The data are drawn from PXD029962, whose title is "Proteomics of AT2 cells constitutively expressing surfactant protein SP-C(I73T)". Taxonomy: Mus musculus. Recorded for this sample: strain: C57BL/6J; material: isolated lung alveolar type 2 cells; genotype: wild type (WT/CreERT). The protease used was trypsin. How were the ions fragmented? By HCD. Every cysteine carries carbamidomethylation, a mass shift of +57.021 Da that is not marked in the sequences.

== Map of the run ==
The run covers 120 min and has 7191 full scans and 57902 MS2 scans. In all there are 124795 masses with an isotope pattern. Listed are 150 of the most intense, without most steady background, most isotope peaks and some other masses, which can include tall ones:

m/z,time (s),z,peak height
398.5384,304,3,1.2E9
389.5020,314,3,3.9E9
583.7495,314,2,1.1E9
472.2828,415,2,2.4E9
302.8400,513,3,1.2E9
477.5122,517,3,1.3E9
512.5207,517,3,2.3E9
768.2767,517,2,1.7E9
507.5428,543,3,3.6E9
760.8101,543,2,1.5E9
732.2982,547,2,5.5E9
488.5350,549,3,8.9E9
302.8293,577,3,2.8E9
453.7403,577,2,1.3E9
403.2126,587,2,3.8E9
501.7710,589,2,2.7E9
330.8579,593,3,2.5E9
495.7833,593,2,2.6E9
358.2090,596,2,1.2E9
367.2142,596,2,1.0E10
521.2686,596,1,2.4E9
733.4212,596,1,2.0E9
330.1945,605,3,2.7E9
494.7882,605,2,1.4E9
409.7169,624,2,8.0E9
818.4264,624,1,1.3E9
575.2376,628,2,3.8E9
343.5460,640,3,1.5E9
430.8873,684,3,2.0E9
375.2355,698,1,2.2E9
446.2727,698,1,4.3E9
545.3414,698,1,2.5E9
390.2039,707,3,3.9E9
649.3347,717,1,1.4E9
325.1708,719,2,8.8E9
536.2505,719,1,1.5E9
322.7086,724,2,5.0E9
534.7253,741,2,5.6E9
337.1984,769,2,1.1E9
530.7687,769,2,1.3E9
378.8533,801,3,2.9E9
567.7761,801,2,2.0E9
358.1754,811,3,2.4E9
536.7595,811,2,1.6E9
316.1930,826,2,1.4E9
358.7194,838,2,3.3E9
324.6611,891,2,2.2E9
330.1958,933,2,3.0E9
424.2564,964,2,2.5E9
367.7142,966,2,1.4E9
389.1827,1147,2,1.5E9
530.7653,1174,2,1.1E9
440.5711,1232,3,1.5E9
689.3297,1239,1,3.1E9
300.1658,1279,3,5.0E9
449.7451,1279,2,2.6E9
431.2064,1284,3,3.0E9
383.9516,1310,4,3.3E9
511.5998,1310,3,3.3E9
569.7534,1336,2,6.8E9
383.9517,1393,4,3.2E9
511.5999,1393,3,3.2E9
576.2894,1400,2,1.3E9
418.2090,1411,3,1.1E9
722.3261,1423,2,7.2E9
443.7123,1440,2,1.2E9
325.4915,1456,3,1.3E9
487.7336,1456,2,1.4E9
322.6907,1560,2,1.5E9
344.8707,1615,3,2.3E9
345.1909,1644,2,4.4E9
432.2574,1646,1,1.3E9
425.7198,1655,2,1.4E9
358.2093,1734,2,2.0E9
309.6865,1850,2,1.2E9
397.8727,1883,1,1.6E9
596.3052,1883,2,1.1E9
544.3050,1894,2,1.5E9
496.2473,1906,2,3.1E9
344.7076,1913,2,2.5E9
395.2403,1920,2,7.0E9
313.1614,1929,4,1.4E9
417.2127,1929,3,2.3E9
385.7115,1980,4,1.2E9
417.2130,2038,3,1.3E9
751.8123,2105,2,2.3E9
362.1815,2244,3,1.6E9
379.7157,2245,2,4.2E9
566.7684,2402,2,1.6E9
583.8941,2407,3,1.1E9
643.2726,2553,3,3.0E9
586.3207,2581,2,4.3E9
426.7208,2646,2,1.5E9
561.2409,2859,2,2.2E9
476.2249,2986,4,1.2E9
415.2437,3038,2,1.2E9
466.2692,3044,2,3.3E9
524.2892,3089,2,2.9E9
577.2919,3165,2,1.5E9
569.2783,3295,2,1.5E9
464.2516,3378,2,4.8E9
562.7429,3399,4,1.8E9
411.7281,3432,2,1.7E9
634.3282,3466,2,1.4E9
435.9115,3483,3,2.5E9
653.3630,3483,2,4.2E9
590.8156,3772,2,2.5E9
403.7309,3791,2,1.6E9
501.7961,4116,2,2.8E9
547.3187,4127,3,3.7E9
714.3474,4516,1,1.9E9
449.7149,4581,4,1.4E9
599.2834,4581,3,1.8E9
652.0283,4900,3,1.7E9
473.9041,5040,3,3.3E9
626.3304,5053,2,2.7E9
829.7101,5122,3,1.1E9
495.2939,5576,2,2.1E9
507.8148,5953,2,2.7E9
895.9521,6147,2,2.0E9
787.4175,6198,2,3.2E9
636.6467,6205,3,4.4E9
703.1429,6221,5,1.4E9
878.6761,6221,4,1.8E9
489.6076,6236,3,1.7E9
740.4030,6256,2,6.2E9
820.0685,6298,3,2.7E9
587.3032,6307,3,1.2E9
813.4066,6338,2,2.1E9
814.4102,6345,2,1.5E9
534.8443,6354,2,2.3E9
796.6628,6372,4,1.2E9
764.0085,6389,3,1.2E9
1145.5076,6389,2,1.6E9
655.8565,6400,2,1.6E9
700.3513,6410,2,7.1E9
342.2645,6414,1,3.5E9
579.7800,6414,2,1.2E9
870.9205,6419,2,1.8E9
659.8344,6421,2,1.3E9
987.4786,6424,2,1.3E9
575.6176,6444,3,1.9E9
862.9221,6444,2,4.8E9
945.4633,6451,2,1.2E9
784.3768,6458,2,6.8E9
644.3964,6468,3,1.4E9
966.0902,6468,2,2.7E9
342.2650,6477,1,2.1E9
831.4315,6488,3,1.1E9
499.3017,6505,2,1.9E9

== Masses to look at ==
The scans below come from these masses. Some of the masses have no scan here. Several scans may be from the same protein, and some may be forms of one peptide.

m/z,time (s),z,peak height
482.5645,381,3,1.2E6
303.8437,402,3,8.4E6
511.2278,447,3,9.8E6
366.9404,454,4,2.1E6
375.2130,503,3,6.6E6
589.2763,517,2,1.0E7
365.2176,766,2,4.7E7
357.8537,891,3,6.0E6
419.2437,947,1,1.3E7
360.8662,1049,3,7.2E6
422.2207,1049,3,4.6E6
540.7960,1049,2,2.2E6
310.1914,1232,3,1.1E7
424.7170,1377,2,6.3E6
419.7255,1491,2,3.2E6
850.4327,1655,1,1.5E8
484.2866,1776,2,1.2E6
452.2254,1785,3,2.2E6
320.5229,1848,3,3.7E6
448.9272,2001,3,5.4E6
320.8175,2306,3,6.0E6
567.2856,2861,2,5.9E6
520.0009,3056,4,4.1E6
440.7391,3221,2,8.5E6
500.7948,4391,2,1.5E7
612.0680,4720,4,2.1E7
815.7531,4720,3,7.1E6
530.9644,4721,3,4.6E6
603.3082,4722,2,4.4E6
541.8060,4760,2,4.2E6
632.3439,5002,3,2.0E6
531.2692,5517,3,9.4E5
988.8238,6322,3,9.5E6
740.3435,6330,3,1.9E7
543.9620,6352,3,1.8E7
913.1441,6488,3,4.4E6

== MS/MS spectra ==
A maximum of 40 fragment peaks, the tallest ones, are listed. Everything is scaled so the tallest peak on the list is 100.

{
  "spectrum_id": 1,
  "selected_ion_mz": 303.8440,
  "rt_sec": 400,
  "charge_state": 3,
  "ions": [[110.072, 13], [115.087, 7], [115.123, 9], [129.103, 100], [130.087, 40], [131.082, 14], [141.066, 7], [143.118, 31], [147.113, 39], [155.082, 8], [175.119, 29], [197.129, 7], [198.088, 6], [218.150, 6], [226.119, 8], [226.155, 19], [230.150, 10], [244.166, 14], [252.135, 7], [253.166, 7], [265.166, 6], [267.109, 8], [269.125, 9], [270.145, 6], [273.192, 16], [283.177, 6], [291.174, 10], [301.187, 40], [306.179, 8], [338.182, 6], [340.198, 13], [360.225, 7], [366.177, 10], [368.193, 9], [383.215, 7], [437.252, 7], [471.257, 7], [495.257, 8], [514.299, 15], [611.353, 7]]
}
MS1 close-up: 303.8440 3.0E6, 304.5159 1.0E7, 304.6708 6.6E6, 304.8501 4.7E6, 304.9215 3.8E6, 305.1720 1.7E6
Fragment assignments: {"y1 +K": 147.11, "y2 +P": 244.17, "b3 +NPK": 340.20, "y1-H2O": 129.10, "y1-NH3": 130.09, "y2-H2O": 226.16, "b5-NH3": 495.26}
Candidates:
1. NPKTAGPPK, medium, 70%
2. another sequence or form, very low, 30%

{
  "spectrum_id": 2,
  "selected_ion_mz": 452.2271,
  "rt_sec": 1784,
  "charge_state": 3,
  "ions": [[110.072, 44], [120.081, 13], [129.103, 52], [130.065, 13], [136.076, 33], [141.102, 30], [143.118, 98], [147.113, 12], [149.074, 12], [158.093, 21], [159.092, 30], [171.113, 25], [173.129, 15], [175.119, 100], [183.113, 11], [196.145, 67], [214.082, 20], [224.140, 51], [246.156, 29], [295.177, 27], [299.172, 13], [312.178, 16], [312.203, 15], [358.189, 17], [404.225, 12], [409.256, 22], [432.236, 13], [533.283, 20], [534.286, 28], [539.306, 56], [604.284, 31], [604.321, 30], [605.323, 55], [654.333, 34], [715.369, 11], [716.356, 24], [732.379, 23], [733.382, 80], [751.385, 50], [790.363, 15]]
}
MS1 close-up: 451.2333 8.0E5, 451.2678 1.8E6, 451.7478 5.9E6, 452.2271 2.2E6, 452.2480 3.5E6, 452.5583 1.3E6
Fragment assignments: {"y1 +R": 175.12, "y5": 539.31, "y6 +D": 654.33, "y7 +P": 751.39, "y1-NH3": 158.09, "imm(H)": 110.07}
Candidates:
1. MQSSGIPDGGHIR, fairly high, 90%
Probably co-isolated: AVQATWAR [z=2] - b2 171.11, y2 246.16, b3 299.17, y3 432.24, y4 533.28, y5 604.32, y6 732.38

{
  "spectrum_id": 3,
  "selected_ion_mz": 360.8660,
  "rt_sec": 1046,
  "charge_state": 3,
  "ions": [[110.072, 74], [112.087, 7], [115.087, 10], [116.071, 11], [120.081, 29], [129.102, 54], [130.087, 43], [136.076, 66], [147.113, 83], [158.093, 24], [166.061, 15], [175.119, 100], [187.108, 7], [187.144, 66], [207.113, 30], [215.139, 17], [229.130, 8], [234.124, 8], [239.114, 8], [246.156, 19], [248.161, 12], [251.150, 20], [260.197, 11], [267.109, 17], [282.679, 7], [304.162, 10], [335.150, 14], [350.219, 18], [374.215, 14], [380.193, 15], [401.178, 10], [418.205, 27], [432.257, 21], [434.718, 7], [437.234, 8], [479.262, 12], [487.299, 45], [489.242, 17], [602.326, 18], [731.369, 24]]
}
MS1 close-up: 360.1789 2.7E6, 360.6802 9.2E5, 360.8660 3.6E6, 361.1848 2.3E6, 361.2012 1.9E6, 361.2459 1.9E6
Fragment assignments: {"y1 +R": 175.12, "y2 +E": 304.16, "y3 +N": 418.21, "y4 +A": 489.24, "y5 +L": 602.33, "y6 +E": 731.37, "y7 2+ +H": 434.72, "b3 +VIH": 350.22, "b4 +E": 479.26, "y1-NH3": 158.09, "y3-NH3": 401.18, "int IHE": 380.19, "imm(H)": 110.07, "imm(R-NH3)": 112.09}
Candidates:
1. VIHELANER, high, 99%

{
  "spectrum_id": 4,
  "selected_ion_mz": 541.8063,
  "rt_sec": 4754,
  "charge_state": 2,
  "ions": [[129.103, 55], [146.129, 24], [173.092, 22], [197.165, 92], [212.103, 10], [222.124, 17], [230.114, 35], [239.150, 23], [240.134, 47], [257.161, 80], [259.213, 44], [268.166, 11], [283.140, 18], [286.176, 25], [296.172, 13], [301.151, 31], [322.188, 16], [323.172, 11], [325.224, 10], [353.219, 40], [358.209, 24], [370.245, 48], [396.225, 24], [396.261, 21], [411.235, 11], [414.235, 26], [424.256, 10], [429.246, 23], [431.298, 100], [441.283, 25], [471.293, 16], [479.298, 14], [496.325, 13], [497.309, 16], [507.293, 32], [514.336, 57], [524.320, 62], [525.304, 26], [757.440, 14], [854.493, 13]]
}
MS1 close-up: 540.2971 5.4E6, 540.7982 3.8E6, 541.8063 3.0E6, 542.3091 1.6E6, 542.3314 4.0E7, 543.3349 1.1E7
Fragment assignments: {"y7": 757.44, "y8 +P": 854.49}
Candidates:
1. VEPGPALMLR, low, 60%
2. another sequence or form, low, 40%

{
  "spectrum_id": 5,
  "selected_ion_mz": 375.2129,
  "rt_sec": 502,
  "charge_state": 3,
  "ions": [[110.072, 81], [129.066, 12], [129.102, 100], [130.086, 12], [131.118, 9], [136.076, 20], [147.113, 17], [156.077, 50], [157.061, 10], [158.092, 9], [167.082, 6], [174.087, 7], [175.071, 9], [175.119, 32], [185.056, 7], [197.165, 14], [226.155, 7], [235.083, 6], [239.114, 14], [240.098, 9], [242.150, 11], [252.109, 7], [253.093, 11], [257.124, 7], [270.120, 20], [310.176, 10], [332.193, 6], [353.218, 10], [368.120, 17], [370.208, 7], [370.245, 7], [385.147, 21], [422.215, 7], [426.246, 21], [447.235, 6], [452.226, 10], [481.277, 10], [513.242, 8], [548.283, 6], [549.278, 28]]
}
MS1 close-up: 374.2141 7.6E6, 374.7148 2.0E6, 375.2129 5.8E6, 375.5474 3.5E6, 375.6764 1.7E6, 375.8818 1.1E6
Fragment assignments: {"y1 +H": 156.08, "y2 +N": 270.12, "y3 +N(+0.98)": 385.15, "y4 +K": 513.24, "y4 2+": 257.12, "b3 +KIQ": 370.25, "y2-H2O": 252.11, "y2-NH3": 253.09, "y3-NH3": 368.12, "b3-NH3": 353.22, "b4-NH3": 481.28, "int IQQ": 370.21, "imm(H)": 110.07}
Candidates:
1. KIQQLKN(+0.98)NH, high, 98%

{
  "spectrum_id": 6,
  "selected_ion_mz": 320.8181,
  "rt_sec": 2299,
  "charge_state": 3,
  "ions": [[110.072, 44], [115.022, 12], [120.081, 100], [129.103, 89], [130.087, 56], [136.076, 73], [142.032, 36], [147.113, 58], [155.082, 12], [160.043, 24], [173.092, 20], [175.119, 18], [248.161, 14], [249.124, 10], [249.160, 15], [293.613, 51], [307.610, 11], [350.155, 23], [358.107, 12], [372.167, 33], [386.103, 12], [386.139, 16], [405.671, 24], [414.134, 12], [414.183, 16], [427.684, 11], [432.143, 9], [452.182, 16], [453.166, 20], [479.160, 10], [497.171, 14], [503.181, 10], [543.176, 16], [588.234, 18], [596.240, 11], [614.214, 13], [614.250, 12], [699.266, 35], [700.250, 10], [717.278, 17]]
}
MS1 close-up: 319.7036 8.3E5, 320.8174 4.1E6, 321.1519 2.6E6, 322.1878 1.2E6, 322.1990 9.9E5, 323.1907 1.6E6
Fragment assignments: nothing assigned
Candidates: unknown

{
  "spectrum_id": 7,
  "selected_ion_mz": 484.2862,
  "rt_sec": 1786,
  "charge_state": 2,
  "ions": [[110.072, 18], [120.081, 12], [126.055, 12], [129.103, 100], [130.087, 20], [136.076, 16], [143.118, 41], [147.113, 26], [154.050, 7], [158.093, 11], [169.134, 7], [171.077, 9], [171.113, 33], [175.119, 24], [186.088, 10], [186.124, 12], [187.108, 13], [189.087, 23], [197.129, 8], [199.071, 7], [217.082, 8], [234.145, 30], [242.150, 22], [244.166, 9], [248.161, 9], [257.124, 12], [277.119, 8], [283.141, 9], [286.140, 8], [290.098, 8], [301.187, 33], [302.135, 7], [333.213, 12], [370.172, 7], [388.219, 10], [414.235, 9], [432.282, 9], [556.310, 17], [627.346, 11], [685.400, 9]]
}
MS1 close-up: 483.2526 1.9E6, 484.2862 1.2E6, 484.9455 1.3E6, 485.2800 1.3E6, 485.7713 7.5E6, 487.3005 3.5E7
Fragment assignments: {"y1 +K": 147.11, "y3 +PG": 301.19, "y4 +S": 388.22, "y6 +PA": 556.31, "y7 +A": 627.35, "b2 +GL": 171.11, "b3 +A": 242.15, "y1-H2O": 129.10, "y1-NH3": 130.09, "y2-H2O": 186.12, "y2-NH3": 187.11, "a2": 143.12}
Candidates:
1. GLAVAPASPGK, high, 99%

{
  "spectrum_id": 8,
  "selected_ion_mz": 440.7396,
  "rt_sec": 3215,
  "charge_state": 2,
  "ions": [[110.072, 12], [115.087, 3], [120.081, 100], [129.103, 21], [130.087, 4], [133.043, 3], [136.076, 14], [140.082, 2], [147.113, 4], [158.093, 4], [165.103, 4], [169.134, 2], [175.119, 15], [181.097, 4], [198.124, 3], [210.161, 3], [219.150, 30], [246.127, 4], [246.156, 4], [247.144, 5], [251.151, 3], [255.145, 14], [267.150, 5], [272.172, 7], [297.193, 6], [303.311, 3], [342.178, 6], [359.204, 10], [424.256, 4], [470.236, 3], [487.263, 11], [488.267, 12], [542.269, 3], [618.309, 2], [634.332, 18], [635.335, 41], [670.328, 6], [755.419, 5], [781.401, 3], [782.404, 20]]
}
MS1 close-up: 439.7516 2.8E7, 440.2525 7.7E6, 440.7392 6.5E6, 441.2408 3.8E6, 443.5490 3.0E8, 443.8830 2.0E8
Fragment assignments: {"y1 +R": 175.12, "y2 +P": 272.17, "y3 +S": 359.20, "y4 +Q": 487.26, "y5 +F": 634.33, "y6 +F": 781.40, "b2 +VF": 247.14, "y1-NH3": 158.09, "y2-NH3": 255.15, "y3-NH3": 342.18, "y4-NH3": 470.24, "a2": 219.15, "imm(F)": 120.08}
Candidates:
1. VFFQSPR, high, 99%

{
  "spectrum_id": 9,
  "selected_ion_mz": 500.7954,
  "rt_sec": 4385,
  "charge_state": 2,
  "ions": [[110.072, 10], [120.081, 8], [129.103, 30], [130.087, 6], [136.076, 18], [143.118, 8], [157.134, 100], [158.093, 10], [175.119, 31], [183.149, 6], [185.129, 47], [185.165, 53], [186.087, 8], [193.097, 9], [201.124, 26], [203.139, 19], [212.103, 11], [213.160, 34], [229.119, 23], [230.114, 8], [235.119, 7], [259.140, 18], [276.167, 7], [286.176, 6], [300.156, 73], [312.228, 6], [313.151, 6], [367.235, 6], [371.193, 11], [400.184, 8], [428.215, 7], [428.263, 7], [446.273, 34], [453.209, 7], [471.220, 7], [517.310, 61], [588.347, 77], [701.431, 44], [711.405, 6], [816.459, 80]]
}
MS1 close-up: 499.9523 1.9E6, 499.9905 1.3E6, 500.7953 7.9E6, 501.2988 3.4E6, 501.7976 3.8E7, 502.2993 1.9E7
Fragment assignments: {"y1 +R": 175.12, "y2 +T": 276.17, "y4 +GI": 446.27, "y5 +A": 517.31, "y6 +A": 588.35, "y7 +L": 701.43, "y8 +D": 816.46, "b2 +AL": 185.13, "b3 +D": 300.16, "y1-NH3": 158.09, "y2-NH3": 259.14, "y4-H2O": 428.26, "a2": 157.13, "int LD-CO": 201.12, "int LD": 229.12, "int DLAA": 371.19}
Candidates:
1. ALDLAAGITR, high, 99%

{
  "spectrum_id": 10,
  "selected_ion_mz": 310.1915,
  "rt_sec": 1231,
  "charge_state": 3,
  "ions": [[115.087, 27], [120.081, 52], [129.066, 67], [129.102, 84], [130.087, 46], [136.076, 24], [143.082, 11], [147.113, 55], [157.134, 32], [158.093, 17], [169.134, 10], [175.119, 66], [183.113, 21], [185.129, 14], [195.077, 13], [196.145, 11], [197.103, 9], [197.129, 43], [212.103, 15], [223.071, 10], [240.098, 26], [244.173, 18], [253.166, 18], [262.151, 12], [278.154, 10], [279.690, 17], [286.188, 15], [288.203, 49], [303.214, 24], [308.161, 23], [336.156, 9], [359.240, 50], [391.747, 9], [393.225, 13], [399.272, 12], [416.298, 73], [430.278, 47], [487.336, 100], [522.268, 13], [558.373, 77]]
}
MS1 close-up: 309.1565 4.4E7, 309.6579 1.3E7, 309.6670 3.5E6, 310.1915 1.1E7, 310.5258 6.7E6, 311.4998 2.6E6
Fragment assignments: {"y1 +K": 147.11, "y2 +R": 303.21, "y3 +L": 416.30, "y4 +A": 487.34, "y4 2+": 244.17, "y5 +A": 558.37, "y5 2+": 279.69, "y1-H2O": 129.10, "y1-NH3": 130.09, "y2-NH3": 286.19, "y3-NH3": 399.27, "y7-NH3 2+": 391.75, "b2-H2O": 240.10}
Candidates:
1. EQLAALRK, high, 99%

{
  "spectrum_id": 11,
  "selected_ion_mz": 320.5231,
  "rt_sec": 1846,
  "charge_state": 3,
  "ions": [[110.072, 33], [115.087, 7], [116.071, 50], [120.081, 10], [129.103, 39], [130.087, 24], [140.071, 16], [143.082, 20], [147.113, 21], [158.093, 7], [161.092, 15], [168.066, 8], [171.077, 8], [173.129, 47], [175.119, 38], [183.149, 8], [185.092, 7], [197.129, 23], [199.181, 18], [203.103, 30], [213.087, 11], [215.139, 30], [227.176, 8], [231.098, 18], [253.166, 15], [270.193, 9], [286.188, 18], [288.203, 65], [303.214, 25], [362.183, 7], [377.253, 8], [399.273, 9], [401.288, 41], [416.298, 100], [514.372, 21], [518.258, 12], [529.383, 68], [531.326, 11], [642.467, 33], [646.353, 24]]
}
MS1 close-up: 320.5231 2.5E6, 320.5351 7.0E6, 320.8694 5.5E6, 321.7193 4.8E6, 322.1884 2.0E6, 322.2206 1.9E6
Fragment assignments: {"y1 +K": 147.11, "y2 +R": 303.21, "y3 +I": 416.30, "y4 +D": 531.33, "y5 +D": 646.35, "b2 +LT": 215.14, "y1-H2O": 129.10, "y1-NH3": 130.09, "y2-NH3": 286.19, "y3-NH3": 399.27, "b2-H2O": 197.13}
Candidates:
1. LTVDDIRK, high, 99%

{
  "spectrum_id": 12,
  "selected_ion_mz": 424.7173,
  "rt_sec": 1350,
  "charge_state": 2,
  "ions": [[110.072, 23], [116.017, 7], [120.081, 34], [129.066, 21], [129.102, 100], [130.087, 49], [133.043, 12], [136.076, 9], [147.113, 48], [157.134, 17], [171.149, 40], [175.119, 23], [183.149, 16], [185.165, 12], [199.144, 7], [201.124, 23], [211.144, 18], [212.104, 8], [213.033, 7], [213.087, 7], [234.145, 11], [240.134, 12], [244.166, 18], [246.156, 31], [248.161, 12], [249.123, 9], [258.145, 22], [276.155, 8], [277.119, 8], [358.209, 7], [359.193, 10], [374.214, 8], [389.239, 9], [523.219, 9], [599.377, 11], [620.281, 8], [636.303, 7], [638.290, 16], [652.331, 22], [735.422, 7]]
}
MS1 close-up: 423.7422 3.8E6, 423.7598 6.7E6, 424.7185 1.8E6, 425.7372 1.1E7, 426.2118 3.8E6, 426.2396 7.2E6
Fragment assignments: {"y1 +R": 175.12, "y2 +A": 246.16, "y5 +NYD": 638.29, "b2 +LP": 211.14, "y5-H2O": 620.28, "a2": 183.15, "imm(Y)": 136.08}
Candidates:
1. LPNYDAR, fairly high, 90%

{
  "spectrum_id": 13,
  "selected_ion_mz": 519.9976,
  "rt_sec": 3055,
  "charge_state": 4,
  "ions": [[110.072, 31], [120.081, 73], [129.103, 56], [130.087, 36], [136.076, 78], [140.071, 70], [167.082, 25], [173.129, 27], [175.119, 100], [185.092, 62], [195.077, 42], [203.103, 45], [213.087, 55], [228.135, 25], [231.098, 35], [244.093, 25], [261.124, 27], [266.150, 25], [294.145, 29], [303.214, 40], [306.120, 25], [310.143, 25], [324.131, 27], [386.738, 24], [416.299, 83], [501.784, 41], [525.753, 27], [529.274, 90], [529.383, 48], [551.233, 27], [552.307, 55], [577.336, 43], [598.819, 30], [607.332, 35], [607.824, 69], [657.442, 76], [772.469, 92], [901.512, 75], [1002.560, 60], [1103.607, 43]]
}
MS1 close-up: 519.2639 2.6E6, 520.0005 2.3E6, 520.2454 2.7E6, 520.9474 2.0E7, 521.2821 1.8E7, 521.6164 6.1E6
Fragment assignments: {"y1 +R": 175.12, "y4 +PQE": 529.27, "y8 2+": 525.75, "b3 +EGH": 324.13, "b3-H2O": 306.12, "imm(H)": 110.07, "imm(F)": 120.08, "imm(Y)": 136.08}
Candidates:
1. EGHVLQTFDYSRDPQER, fairly high, 90%
Probably co-isolated: ETVQTTEDQILKR [z=3] - b2 231.10, y2 303.21, y3 416.30, y4 529.38, y5 657.44, y6 772.47, y7 901.51, y8 1002.56, y9 1103.61

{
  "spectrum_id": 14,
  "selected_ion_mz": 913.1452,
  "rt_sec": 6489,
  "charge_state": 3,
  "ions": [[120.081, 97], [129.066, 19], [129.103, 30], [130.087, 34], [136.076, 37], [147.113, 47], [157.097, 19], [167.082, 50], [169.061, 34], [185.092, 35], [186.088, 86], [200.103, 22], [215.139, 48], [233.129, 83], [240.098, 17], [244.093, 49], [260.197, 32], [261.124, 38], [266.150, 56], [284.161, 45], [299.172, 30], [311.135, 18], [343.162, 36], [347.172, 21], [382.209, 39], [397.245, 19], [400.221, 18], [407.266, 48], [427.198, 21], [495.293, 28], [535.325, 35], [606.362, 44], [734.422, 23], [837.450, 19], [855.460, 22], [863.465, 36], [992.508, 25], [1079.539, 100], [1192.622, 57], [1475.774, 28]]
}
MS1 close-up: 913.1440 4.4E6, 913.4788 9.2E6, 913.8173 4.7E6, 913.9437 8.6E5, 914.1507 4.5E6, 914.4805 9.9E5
Fragment assignments: {"y1 +K": 147.11, "y2 +L": 260.20, "y3 +F": 407.27, "y4 +Q": 535.33, "y5 +A": 606.36, "y6 +Q": 734.42, "y7 +E": 863.47, "y8 +E": 992.51, "y9 +S": 1079.54, "y10 +L": 1192.62, "y13 +PSV": 1475.77, "b2 +GQ": 186.09, "b3 +L": 299.17, "b4 +T": 400.22, "b8": 855.46, "y1-H2O": 129.10, "y1-NH3": 130.09, "b2-NH3": 169.06, "b4-H2O": 382.21, "b5-H2O": 495.29, "b8-H2O": 837.45, "int PS-CO": 157.10, "int PS-H2O": 167.08, "int PS": 185.09, "int QA": 200.10, "int LT": 215.14, "int PY-CO": 233.13, "int DQ": 244.09, "int PY": 261.12, "int PSV-H2O": 266.15, "int PSV": 284.16, "int DQV": 343.16, "int AQF": 347.17, "int PSVL": 397.25, "imm(F)": 120.08, "imm(Y)": 136.08}
Candidates:
1. GQLTIDQVFPYPSVLSEEQAQFLK, high, 99%

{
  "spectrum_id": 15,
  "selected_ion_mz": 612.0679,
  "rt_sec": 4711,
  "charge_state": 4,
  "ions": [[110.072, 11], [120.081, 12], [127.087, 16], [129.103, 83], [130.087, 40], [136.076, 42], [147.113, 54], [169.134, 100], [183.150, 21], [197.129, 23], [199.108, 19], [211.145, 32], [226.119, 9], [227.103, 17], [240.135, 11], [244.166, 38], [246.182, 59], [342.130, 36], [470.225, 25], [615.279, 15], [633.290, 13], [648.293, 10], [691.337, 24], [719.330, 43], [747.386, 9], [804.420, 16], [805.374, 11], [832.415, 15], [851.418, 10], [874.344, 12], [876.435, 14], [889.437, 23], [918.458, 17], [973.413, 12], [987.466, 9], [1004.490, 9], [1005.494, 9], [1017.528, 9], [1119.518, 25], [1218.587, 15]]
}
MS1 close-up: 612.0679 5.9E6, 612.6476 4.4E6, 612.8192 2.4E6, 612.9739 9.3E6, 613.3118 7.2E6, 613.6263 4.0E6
Fragment assignments: {"y1 +K": 147.11, "y2 +V": 246.18, "y6": 747.39, "y7 +E": 876.44, "y8 +Q": 1004.49, "y9 +D": 1119.52, "y10 +V": 1218.59, "b2 +IP": 211.15, "y1-H2O": 129.10, "y1-NH3": 130.09, "y8-NH3": 987.47, "a2": 183.15, "int PED": 342.13, "int PEDK": 470.23, "int PEDKY": 633.29, "imm(Y)": 136.08, "y8 iso1": 1005.49}
Candidates:
1. IPVPEDKYTALVDQEEKEDVK, fairly high, 90%

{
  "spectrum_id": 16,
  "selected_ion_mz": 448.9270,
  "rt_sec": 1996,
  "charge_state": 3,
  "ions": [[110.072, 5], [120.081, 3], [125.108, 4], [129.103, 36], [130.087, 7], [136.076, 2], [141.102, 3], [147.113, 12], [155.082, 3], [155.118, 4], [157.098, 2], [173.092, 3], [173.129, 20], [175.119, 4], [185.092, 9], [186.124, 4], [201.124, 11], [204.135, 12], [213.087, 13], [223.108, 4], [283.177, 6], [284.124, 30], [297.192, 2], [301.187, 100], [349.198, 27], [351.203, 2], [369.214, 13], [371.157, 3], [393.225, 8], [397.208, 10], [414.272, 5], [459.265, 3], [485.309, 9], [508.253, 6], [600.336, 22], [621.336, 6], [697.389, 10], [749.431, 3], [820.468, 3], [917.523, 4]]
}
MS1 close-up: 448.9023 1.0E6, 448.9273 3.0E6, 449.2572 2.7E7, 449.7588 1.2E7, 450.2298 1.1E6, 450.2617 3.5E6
Fragment assignments: {"y1 +R": 175.12, "y3 +AF": 393.23, "y4 +D": 508.25, "y5 +I": 621.34, "y6 +K": 749.43, "y7 +A": 820.47, "y8 +P": 917.52, "y8 2+": 459.27, "b3-H2O 2+": 141.10, "imm(F)": 120.08}
Candidates:
1. VKAEPAKIDAFR, fairly high, 90%

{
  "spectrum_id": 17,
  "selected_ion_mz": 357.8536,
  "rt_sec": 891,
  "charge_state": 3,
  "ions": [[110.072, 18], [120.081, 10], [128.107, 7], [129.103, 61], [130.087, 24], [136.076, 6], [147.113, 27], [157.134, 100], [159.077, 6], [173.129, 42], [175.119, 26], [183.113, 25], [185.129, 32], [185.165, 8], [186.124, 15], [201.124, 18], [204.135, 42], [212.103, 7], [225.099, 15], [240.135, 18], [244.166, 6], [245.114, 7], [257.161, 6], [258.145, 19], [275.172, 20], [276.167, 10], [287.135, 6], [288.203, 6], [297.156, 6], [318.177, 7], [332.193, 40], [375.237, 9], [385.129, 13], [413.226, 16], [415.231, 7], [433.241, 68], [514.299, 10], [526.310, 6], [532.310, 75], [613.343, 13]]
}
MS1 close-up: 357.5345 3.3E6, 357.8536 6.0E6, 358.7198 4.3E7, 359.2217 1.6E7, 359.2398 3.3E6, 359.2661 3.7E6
Fragment assignments: {"y1 +R": 175.12, "y2 +T": 276.17, "y3 +H": 413.23, "y4 +L": 526.31, "y5 +S": 613.34, "b2 +TV": 201.12, "b2-H2O": 183.11, "a2": 173.13, "imm(H)": 110.07}
Candidates:
1. TVEESLHTR, high, 99%
Probably co-isolated: ALVTGAGK [z=2] - y1 147.11, b2 185.13, y2 204.14, y3 275.17, y4 332.19, y5 433.24, y6 532.31

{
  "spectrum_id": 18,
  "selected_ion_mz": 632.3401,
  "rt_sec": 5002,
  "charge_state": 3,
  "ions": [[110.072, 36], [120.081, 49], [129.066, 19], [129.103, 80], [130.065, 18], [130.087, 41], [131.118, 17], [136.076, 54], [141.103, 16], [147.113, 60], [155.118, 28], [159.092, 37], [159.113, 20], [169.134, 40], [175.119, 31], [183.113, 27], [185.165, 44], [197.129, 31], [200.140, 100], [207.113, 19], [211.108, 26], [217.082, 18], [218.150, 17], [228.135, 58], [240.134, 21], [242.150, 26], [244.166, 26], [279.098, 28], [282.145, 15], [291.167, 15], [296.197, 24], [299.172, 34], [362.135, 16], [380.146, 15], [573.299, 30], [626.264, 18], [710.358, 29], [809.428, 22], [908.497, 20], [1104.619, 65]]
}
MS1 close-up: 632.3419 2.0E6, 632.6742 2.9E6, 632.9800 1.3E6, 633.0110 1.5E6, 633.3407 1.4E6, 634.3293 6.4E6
Fragment assignments: {"y1 +K": 147.11, "y6": 573.30, "y7 +H": 710.36, "y8 +V": 809.43, "y9 +V": 908.50, "y11 +PV": 1104.62, "b2 +NL": 228.14, "b3 +A": 299.17, "y1-H2O": 129.10, "y1-NH3": 130.09, "b2-NH3": 211.11, "b3-NH3": 282.15, "a2": 200.14, "int PV-CO": 169.13, "int PV": 197.13, "int DT": 217.08, "int YD": 279.10, "int PVV": 296.20, "int YDT-H2O": 362.14, "int YDT": 380.15, "imm(H)": 110.07, "imm(Y)": 136.08}
Candidates:
1. NLAYDTLPVVVHGNGPTK, fairly high, 90%

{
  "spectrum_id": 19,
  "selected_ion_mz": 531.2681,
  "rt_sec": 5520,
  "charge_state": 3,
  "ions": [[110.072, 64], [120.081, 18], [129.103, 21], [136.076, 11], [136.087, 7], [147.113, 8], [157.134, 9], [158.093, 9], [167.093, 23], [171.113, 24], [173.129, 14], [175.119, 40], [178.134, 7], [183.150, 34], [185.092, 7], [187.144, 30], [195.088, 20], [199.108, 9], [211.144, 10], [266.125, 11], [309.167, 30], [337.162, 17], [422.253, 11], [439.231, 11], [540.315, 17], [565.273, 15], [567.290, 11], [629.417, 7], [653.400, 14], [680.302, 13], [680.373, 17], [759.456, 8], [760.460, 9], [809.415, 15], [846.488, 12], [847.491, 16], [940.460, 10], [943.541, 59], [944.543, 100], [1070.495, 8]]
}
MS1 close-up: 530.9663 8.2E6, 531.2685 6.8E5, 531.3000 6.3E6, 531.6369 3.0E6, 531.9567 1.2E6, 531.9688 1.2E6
Fragment assignments: {"y1 +R": 175.12, "y4 +FQD": 565.27, "y5 +D": 680.30, "y9": 1070.50, "y1-NH3": 158.09, "a2": 187.14, "imm(H)": 110.07, "imm(F)": 120.08}
Candidates:
1. TLLGHGSFVDFQDR, fairly high, 90%
Probably co-isolated: SGKGPILMELQTYR [z=3] - y3 439.23, b6 540.32, y4 567.29, b7 653.40, y5 680.37, y6 809.42, y7 940.46

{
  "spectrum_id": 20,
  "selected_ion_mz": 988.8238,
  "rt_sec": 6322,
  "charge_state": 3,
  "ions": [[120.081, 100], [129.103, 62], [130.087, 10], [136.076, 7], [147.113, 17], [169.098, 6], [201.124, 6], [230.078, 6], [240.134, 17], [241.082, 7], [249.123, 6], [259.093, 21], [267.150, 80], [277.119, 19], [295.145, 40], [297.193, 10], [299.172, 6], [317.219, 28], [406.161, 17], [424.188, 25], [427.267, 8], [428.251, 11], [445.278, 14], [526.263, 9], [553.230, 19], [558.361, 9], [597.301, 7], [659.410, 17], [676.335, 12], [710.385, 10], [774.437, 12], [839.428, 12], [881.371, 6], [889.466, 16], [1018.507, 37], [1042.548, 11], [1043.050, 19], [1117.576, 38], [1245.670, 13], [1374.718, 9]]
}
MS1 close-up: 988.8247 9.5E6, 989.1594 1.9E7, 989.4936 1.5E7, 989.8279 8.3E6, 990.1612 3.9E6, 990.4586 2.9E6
Fragment assignments: {"y1 +K": 147.11, "y3 +GL": 317.22, "y4 +Q": 445.28, "y5 +L": 558.36, "y6 +T": 659.41, "y7 +D": 774.44, "y8 +D": 889.47, "y9 +E": 1018.51, "y10 +V": 1117.58, "y11 +K": 1245.67, "y12 +E": 1374.72, "y19 2+": 1042.55, "b2 +FF": 295.15, "b3 +E": 424.19, "b4 +E": 553.23, "b7 +VND": 881.37, "y1-H2O": 129.10, "y1-NH3": 130.09, "y4-H2O": 427.27, "y4-NH3": 428.25, "a2": 267.15, "int PA": 169.10, "int ND": 230.08, "int EE-H2O": 241.08, "int FE-CO": 249.12, "int EE": 259.09, "int FE": 277.12, "int PAK": 297.19, "int LQG": 299.17, "int FEE": 406.16, "int PAKND": 526.26, "int PAKNDA": 597.30, "imm(F)": 120.08, "y19 2+ iso1": 1043.05}
Candidates:
1. FFEEVNDPAKNDALEKVEDDTLQGLK, high, 99%

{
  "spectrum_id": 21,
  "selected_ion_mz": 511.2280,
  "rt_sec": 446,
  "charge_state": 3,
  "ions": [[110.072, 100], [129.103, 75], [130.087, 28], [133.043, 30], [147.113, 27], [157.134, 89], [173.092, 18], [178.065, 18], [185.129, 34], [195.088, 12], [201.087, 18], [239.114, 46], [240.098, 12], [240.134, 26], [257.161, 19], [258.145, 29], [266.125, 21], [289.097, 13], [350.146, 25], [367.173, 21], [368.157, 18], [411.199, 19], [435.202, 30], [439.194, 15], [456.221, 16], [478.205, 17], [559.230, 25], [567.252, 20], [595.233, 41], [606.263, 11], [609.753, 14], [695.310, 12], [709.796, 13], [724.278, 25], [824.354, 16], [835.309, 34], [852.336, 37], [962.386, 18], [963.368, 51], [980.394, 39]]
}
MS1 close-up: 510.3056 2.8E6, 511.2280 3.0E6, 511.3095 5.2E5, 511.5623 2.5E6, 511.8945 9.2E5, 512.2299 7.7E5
Fragment assignments: {"y1 +K": 147.11, "y3 +CQ": 435.20, "y4 +C": 595.23, "y5 +E": 724.28, "y6 +Q": 852.34, "y7 +Q": 980.39, "y8 2+ +H": 559.23, "y9 2+ +T": 609.75, "y11 2+ +AE": 709.80, "b2 +LA": 185.13, "y1-H2O": 129.10, "y1-NH3": 130.09, "y2-H2O": 257.16, "y2-NH3": 258.15, "y6-NH3": 835.31, "y7-H2O": 962.39, "y7-NH3": 963.37, "a2": 157.13, "int AE-CO": 173.09, "int AE": 201.09, "int TH": 239.11, "int HQ": 266.13, "int CQ": 289.10, "int ETH-H2O": 350.15, "int THQ": 367.17, "int ETH": 368.16, "int AETH": 439.19, "imm(H)": 110.07, "imm(C(cam))": 133.04}
Candidates:
1. LAETHQQECCQK, high, 99%

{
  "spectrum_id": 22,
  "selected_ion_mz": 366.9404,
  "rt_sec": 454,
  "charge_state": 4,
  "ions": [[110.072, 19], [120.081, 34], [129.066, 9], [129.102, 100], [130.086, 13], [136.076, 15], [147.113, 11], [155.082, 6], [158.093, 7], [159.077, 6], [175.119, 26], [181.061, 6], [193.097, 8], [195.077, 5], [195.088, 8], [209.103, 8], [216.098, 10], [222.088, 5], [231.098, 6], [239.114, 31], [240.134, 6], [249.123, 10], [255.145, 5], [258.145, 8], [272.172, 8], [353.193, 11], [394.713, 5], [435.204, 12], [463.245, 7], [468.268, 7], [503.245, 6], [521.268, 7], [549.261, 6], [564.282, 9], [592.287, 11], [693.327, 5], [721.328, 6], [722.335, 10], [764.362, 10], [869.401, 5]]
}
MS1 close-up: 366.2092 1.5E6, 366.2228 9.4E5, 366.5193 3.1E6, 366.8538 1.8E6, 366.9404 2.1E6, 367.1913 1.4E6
Fragment assignments: {"y1 +K": 147.11, "y4 +CKE": 564.28, "y5 +E": 693.33, "y6 +A": 764.36, "y1-NH3": 130.09, "y2-H2O": 258.15, "a2": 129.10}
Candidates:
1. VGSKTEVAECKEK, fairly high, 90%

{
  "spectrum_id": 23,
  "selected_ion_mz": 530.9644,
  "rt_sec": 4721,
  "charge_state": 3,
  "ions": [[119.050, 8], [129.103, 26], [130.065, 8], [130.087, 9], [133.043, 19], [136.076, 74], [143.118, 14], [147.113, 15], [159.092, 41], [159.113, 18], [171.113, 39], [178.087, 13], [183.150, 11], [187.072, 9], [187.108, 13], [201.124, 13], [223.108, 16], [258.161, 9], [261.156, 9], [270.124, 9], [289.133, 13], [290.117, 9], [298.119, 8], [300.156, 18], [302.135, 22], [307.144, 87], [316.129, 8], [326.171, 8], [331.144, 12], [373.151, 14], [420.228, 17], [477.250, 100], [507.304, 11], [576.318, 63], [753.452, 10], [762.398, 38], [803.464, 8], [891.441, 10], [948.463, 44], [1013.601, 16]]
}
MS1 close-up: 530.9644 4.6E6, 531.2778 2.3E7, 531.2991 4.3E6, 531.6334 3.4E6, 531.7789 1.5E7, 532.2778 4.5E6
Fragment assignments: {"y1 +K": 147.11, "y2 +N": 261.16, "y7": 803.46, "y9 +PL": 1013.60, "y9 2+": 507.30, "y1-H2O": 129.10, "y1-NH3": 130.09, "a2": 223.11, "imm(Y)": 136.08}
Candidates:
1. YSVDIPLDKTVVNK, fairly high, 90%
Probably co-isolated: LGEWVGLCK [z=2] - b2 171.11, b3 300.16, y2 307.14, y3 420.23, y4 477.25, y5 576.32, y6 762.40, y7 891.44, y8 948.46

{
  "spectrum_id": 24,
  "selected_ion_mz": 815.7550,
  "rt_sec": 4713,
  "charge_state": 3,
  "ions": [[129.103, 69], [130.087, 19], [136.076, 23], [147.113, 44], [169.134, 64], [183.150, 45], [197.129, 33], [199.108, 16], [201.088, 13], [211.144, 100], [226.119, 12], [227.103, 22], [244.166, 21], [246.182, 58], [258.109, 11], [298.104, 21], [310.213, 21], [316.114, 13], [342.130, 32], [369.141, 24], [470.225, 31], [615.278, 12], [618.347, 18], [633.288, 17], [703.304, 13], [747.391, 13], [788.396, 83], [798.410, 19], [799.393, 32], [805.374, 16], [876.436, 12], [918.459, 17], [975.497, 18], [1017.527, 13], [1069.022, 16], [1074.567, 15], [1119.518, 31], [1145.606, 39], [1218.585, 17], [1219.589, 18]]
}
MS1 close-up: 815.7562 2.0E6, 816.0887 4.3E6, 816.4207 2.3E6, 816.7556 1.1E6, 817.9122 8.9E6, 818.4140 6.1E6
Same neutral mass as scan 15, in a different charge state and at about the same time. The peaks in common include that scan's b2, y1, y2, y6, y7, y9 and y10.
Fragment assignments: {"y1 +K": 147.11, "y2 +V": 246.18, "y5 +KED": 618.35, "y6 +E": 747.39, "y7 +E": 876.44, "y9 +DQ": 1119.52, "y10 +V": 1218.59, "b2 +IP": 211.14, "b3 +V": 310.21, "y1-H2O": 129.10, "y1-NH3": 130.09, "a2": 183.15, "int PED": 342.13, "int PEDK": 470.23, "int PEDKY": 633.29, "imm(Y)": 136.08, "y10 iso1": 1219.59}
Candidates:
1. IPVPEDKYTALVDQEEKEDVK, fairly high, 90%

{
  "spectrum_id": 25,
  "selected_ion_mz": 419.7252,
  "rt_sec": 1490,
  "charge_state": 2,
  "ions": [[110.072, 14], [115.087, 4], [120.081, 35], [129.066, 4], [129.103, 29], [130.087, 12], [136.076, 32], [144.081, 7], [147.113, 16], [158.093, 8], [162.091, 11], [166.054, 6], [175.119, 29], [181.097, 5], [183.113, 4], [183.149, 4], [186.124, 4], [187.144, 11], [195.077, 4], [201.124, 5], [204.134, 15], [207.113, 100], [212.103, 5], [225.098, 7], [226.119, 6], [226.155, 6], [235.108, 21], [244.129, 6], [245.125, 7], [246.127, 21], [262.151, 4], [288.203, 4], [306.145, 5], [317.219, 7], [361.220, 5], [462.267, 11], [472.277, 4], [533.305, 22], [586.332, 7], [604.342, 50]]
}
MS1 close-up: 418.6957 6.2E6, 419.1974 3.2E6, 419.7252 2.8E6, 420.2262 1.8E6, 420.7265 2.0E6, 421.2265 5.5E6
Fragment assignments: {"y1 +R": 175.12, "y2 +S": 262.15, "y3 +V": 361.22, "y4 +T": 462.27, "y5 +A": 533.31, "y6 +A": 604.34, "b2 +SF": 235.11, "b3 +A": 306.15, "y1-NH3": 158.09, "y2-NH3": 245.13, "y6-H2O": 586.33, "a2": 207.11, "int TV-H2O": 183.11, "int TV": 201.12, "int AAT-H2O": 226.12, "int AAT": 244.13, "imm(F)": 120.08}
Candidates:
1. SFAATVSR, high, 99%

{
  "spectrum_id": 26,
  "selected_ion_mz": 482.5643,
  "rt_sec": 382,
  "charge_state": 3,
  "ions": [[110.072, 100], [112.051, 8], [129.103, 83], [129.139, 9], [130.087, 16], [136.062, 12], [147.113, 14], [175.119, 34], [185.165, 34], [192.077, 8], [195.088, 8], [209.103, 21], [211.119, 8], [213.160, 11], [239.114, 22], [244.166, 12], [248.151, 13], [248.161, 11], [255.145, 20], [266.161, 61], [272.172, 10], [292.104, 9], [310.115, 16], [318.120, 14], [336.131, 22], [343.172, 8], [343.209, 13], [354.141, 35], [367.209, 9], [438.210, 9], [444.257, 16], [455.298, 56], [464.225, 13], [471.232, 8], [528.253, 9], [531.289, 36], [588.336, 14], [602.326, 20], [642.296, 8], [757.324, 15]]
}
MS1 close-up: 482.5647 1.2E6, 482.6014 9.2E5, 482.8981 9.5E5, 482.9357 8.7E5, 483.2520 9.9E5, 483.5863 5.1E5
Fragment assignments: {"y1 +R": 175.12, "y2 +P": 272.17, "y3 +A": 343.21, "y4 +T": 444.26, "y5 +S": 531.29, "y6 +A": 602.33, "b3 +ARD": 343.17, "b4 +Q": 471.23, "b5 +G": 528.25, "b6 +N": 642.30, "b7 +D": 757.32, "y2-NH3": 255.15, "b2-NH3": 211.12}
Candidates:
1. ARDQGNDSASTAPR, high, 99%

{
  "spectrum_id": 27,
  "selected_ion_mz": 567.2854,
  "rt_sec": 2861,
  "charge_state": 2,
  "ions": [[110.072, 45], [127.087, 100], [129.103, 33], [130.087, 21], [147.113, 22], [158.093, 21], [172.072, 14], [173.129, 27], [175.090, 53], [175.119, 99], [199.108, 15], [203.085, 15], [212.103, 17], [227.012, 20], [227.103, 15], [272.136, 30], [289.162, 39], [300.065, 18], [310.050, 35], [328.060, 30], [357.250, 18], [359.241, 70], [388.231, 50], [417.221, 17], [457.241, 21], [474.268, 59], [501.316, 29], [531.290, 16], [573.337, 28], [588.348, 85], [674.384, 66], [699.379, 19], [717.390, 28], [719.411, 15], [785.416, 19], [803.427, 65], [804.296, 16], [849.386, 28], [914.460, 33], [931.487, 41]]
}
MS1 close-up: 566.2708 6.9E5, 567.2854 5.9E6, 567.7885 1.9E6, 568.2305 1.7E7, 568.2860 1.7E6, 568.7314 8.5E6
Fragment assignments: {"y1 +R": 175.12, "y3 +AL": 359.24, "y4 +D": 474.27, "y5 +V": 573.34, "y6 +T": 674.38, "y7 +E": 803.43, "y8 +Q": 931.49, "b2 +AM": 203.09, "y1-NH3": 158.09, "y4-NH3": 457.24, "y7-H2O": 785.42, "y8-NH3": 914.46, "a2": 175.09}
Candidates:
1. AMQETVDALR, high, 99%

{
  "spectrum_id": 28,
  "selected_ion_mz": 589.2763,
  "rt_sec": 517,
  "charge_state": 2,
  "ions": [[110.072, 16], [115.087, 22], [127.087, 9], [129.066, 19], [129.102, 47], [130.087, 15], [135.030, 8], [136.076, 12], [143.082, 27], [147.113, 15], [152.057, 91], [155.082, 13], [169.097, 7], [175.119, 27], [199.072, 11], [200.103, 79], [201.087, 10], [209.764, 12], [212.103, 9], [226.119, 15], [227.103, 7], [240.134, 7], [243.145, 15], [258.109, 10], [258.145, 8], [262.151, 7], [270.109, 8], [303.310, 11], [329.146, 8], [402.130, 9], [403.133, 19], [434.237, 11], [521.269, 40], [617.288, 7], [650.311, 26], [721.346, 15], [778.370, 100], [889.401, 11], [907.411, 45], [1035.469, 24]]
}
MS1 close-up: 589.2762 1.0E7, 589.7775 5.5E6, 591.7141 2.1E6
Fragment assignments: {"y1 +R": 175.12, "y2 +S": 262.15, "y4 +TA": 434.24, "y5 +S": 521.27, "y6 +E": 650.31, "y7 +A": 721.35, "y8 +G": 778.37, "y9 +E": 907.41, "y11 +GA": 1035.47, "b2 +AA": 143.08, "b3 +G": 200.10, "y9-H2O": 889.40, "a2": 115.09, "int AG": 129.07, "int AE": 201.09, "int GAE": 258.11, "int AGAE": 329.15}
Candidates:
1. AAGAEGAESTASR, high, 99%

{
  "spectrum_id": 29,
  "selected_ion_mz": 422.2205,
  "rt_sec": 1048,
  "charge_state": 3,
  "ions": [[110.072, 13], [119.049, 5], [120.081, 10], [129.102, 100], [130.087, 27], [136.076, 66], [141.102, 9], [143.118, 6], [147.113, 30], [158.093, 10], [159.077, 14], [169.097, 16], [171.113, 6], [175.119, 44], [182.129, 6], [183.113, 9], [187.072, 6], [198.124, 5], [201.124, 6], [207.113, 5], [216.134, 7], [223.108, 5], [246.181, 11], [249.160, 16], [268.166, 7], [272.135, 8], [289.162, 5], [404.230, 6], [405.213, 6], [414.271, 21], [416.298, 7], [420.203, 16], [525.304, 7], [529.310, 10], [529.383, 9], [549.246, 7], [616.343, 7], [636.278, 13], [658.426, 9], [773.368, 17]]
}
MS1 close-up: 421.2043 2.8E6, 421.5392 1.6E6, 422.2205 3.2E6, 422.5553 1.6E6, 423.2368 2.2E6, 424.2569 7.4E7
Fragment assignments: {"y1 +K": 147.11, "y2 +V": 246.18, "y4 +PA": 414.27, "y7 +DDE": 773.37, "y1-H2O": 129.10, "y1-NH3": 130.09, "y5-H2O": 525.30, "a2": 249.16, "int PAV": 268.17, "imm(Y)": 136.08}
Candidates:
1. LYSKDDEPAVK, fairly high, 90%

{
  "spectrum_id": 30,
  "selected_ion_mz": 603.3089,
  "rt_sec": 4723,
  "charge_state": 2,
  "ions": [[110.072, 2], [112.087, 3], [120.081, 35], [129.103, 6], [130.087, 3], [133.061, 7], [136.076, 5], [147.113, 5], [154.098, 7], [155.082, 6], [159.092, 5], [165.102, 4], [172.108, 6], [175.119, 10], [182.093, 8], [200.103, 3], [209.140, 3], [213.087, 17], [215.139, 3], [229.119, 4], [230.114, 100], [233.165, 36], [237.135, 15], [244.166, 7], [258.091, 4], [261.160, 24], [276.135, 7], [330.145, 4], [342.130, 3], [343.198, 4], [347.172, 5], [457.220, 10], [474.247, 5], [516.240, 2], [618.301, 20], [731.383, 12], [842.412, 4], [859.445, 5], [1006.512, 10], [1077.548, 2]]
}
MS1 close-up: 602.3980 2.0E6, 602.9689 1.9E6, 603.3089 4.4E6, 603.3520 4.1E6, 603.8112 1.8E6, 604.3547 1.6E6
Fragment assignments: {"y1 +R": 175.12, "y3 +GD": 347.17, "y5 +RD": 618.30, "y6 +L": 731.38, "y9 +M(+15.99)KA": 1077.55, "b7": 859.45, "y3-NH3": 330.15, "b2-H2O": 258.09, "b4-H2O": 457.22, "b7-NH3": 842.41, "imm(R-NH3)": 112.09}
Candidates:
1. QM(+15.99)KALRDGDR, high, 98%

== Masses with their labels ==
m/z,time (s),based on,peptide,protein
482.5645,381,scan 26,ARDQGNDSASTAPR,Oxr1
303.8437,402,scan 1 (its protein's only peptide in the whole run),NPKTAGPPK (uncertain),"Brpf1, if the peptide is right (rests on one peptide)"
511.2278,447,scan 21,LAETHQQECCQK,Snx5
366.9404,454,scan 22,VGSKTEVAECKEK,Gtf3c4
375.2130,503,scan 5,KIQQLKN(+0.98)NH,Atp5if1
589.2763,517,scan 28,AAGAEGAESTASR,Nhsl3
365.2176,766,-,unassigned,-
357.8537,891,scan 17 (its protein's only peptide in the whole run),TVEESLHTR,Cib1 (rests on one peptide)
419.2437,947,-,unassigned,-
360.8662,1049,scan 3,VIHELANER,Top2b
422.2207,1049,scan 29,LYSKDDEPAVK,Cryzl1
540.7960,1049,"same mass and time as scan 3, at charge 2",VIHELANER,Top2b
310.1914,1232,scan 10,EQLAALRK,Atp5if1
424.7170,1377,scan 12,LPNYDAR,Top2b
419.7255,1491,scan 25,SFAATVSR,Ubr4
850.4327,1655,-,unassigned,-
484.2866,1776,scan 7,GLAVAPASPGK,Nhsl3 (or a close relative)
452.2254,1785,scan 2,MQSSGIPDGGHIR,Ubr4
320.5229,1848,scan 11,LTVDDIRK,G6pdx
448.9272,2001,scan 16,VKAEPAKIDAFR,Pgk1
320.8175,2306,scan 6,unassigned,-
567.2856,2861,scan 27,AMQETVDALR,Kif21a
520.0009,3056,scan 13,EGHVLQTFDYSRDPQER,Ift172
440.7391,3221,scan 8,VFFQSPR,Ppp1r14c
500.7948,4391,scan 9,ALDLAAGITR,Reep6
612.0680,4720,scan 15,IPVPEDKYTALVDQEEKEDVK,Atp5pd
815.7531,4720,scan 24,IPVPEDKYTALVDQEEKEDVK,Atp5pd
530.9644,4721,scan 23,YSVDIPLDKTVVNK,Rpl27
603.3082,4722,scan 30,QM(+15.99)KALRDGDR,Tpo
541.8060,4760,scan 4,VEPGPALMLR (uncertain),"Pfas, if the peptide is right"
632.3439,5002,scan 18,NLAYDTLPVVVHGNGPTK,Plod1
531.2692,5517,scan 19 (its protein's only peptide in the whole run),TLLGHGSFVDFQDR,Dapk1 (rests on one peptide)
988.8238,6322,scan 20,FFEEVNDPAKNDALEKVEDDTLQGLK,Acadvl
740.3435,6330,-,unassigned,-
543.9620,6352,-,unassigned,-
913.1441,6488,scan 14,GQLTIDQVFPYPSVLSEEQAQFLK,Acadvl

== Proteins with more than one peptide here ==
- Scans 2 and 25: 2 peptides of E3 ubiquitin-protein ligase UBR4 (Ubr4, A2AN08). These scans cover residues 2129-2136 and 2738-2750 of its 5180 residues.
- Scans 3 and 12: 2 peptides of DNA topoisomerase 2-beta (Top2b, Q64511). These scans cover residues 297-305 and 873-879 of its 1612 residues.
- Scans 5 and 10: 2 peptides of ATPase inhibitor, mitochondrial (Atp5if1, O35143). These scans cover residues 65-72 and 98-106 of its 106 residues.
- Scans 7 and 28: 2 peptides of Isoform 2 of NHS-like protein 3 (Nhsl3, A2A7S8-2). These scans cover residues 47-59 and 593-603 of its 1070 residues. 1 of the peptides could also come from a close relative.
- Scans 14 and 20: 2 peptides of Very long-chain specific acyl-CoA dehydrogenase, mitochondrial (Acadvl, P50544). These scans cover residues 81-104 and 113-138 of its 656 residues.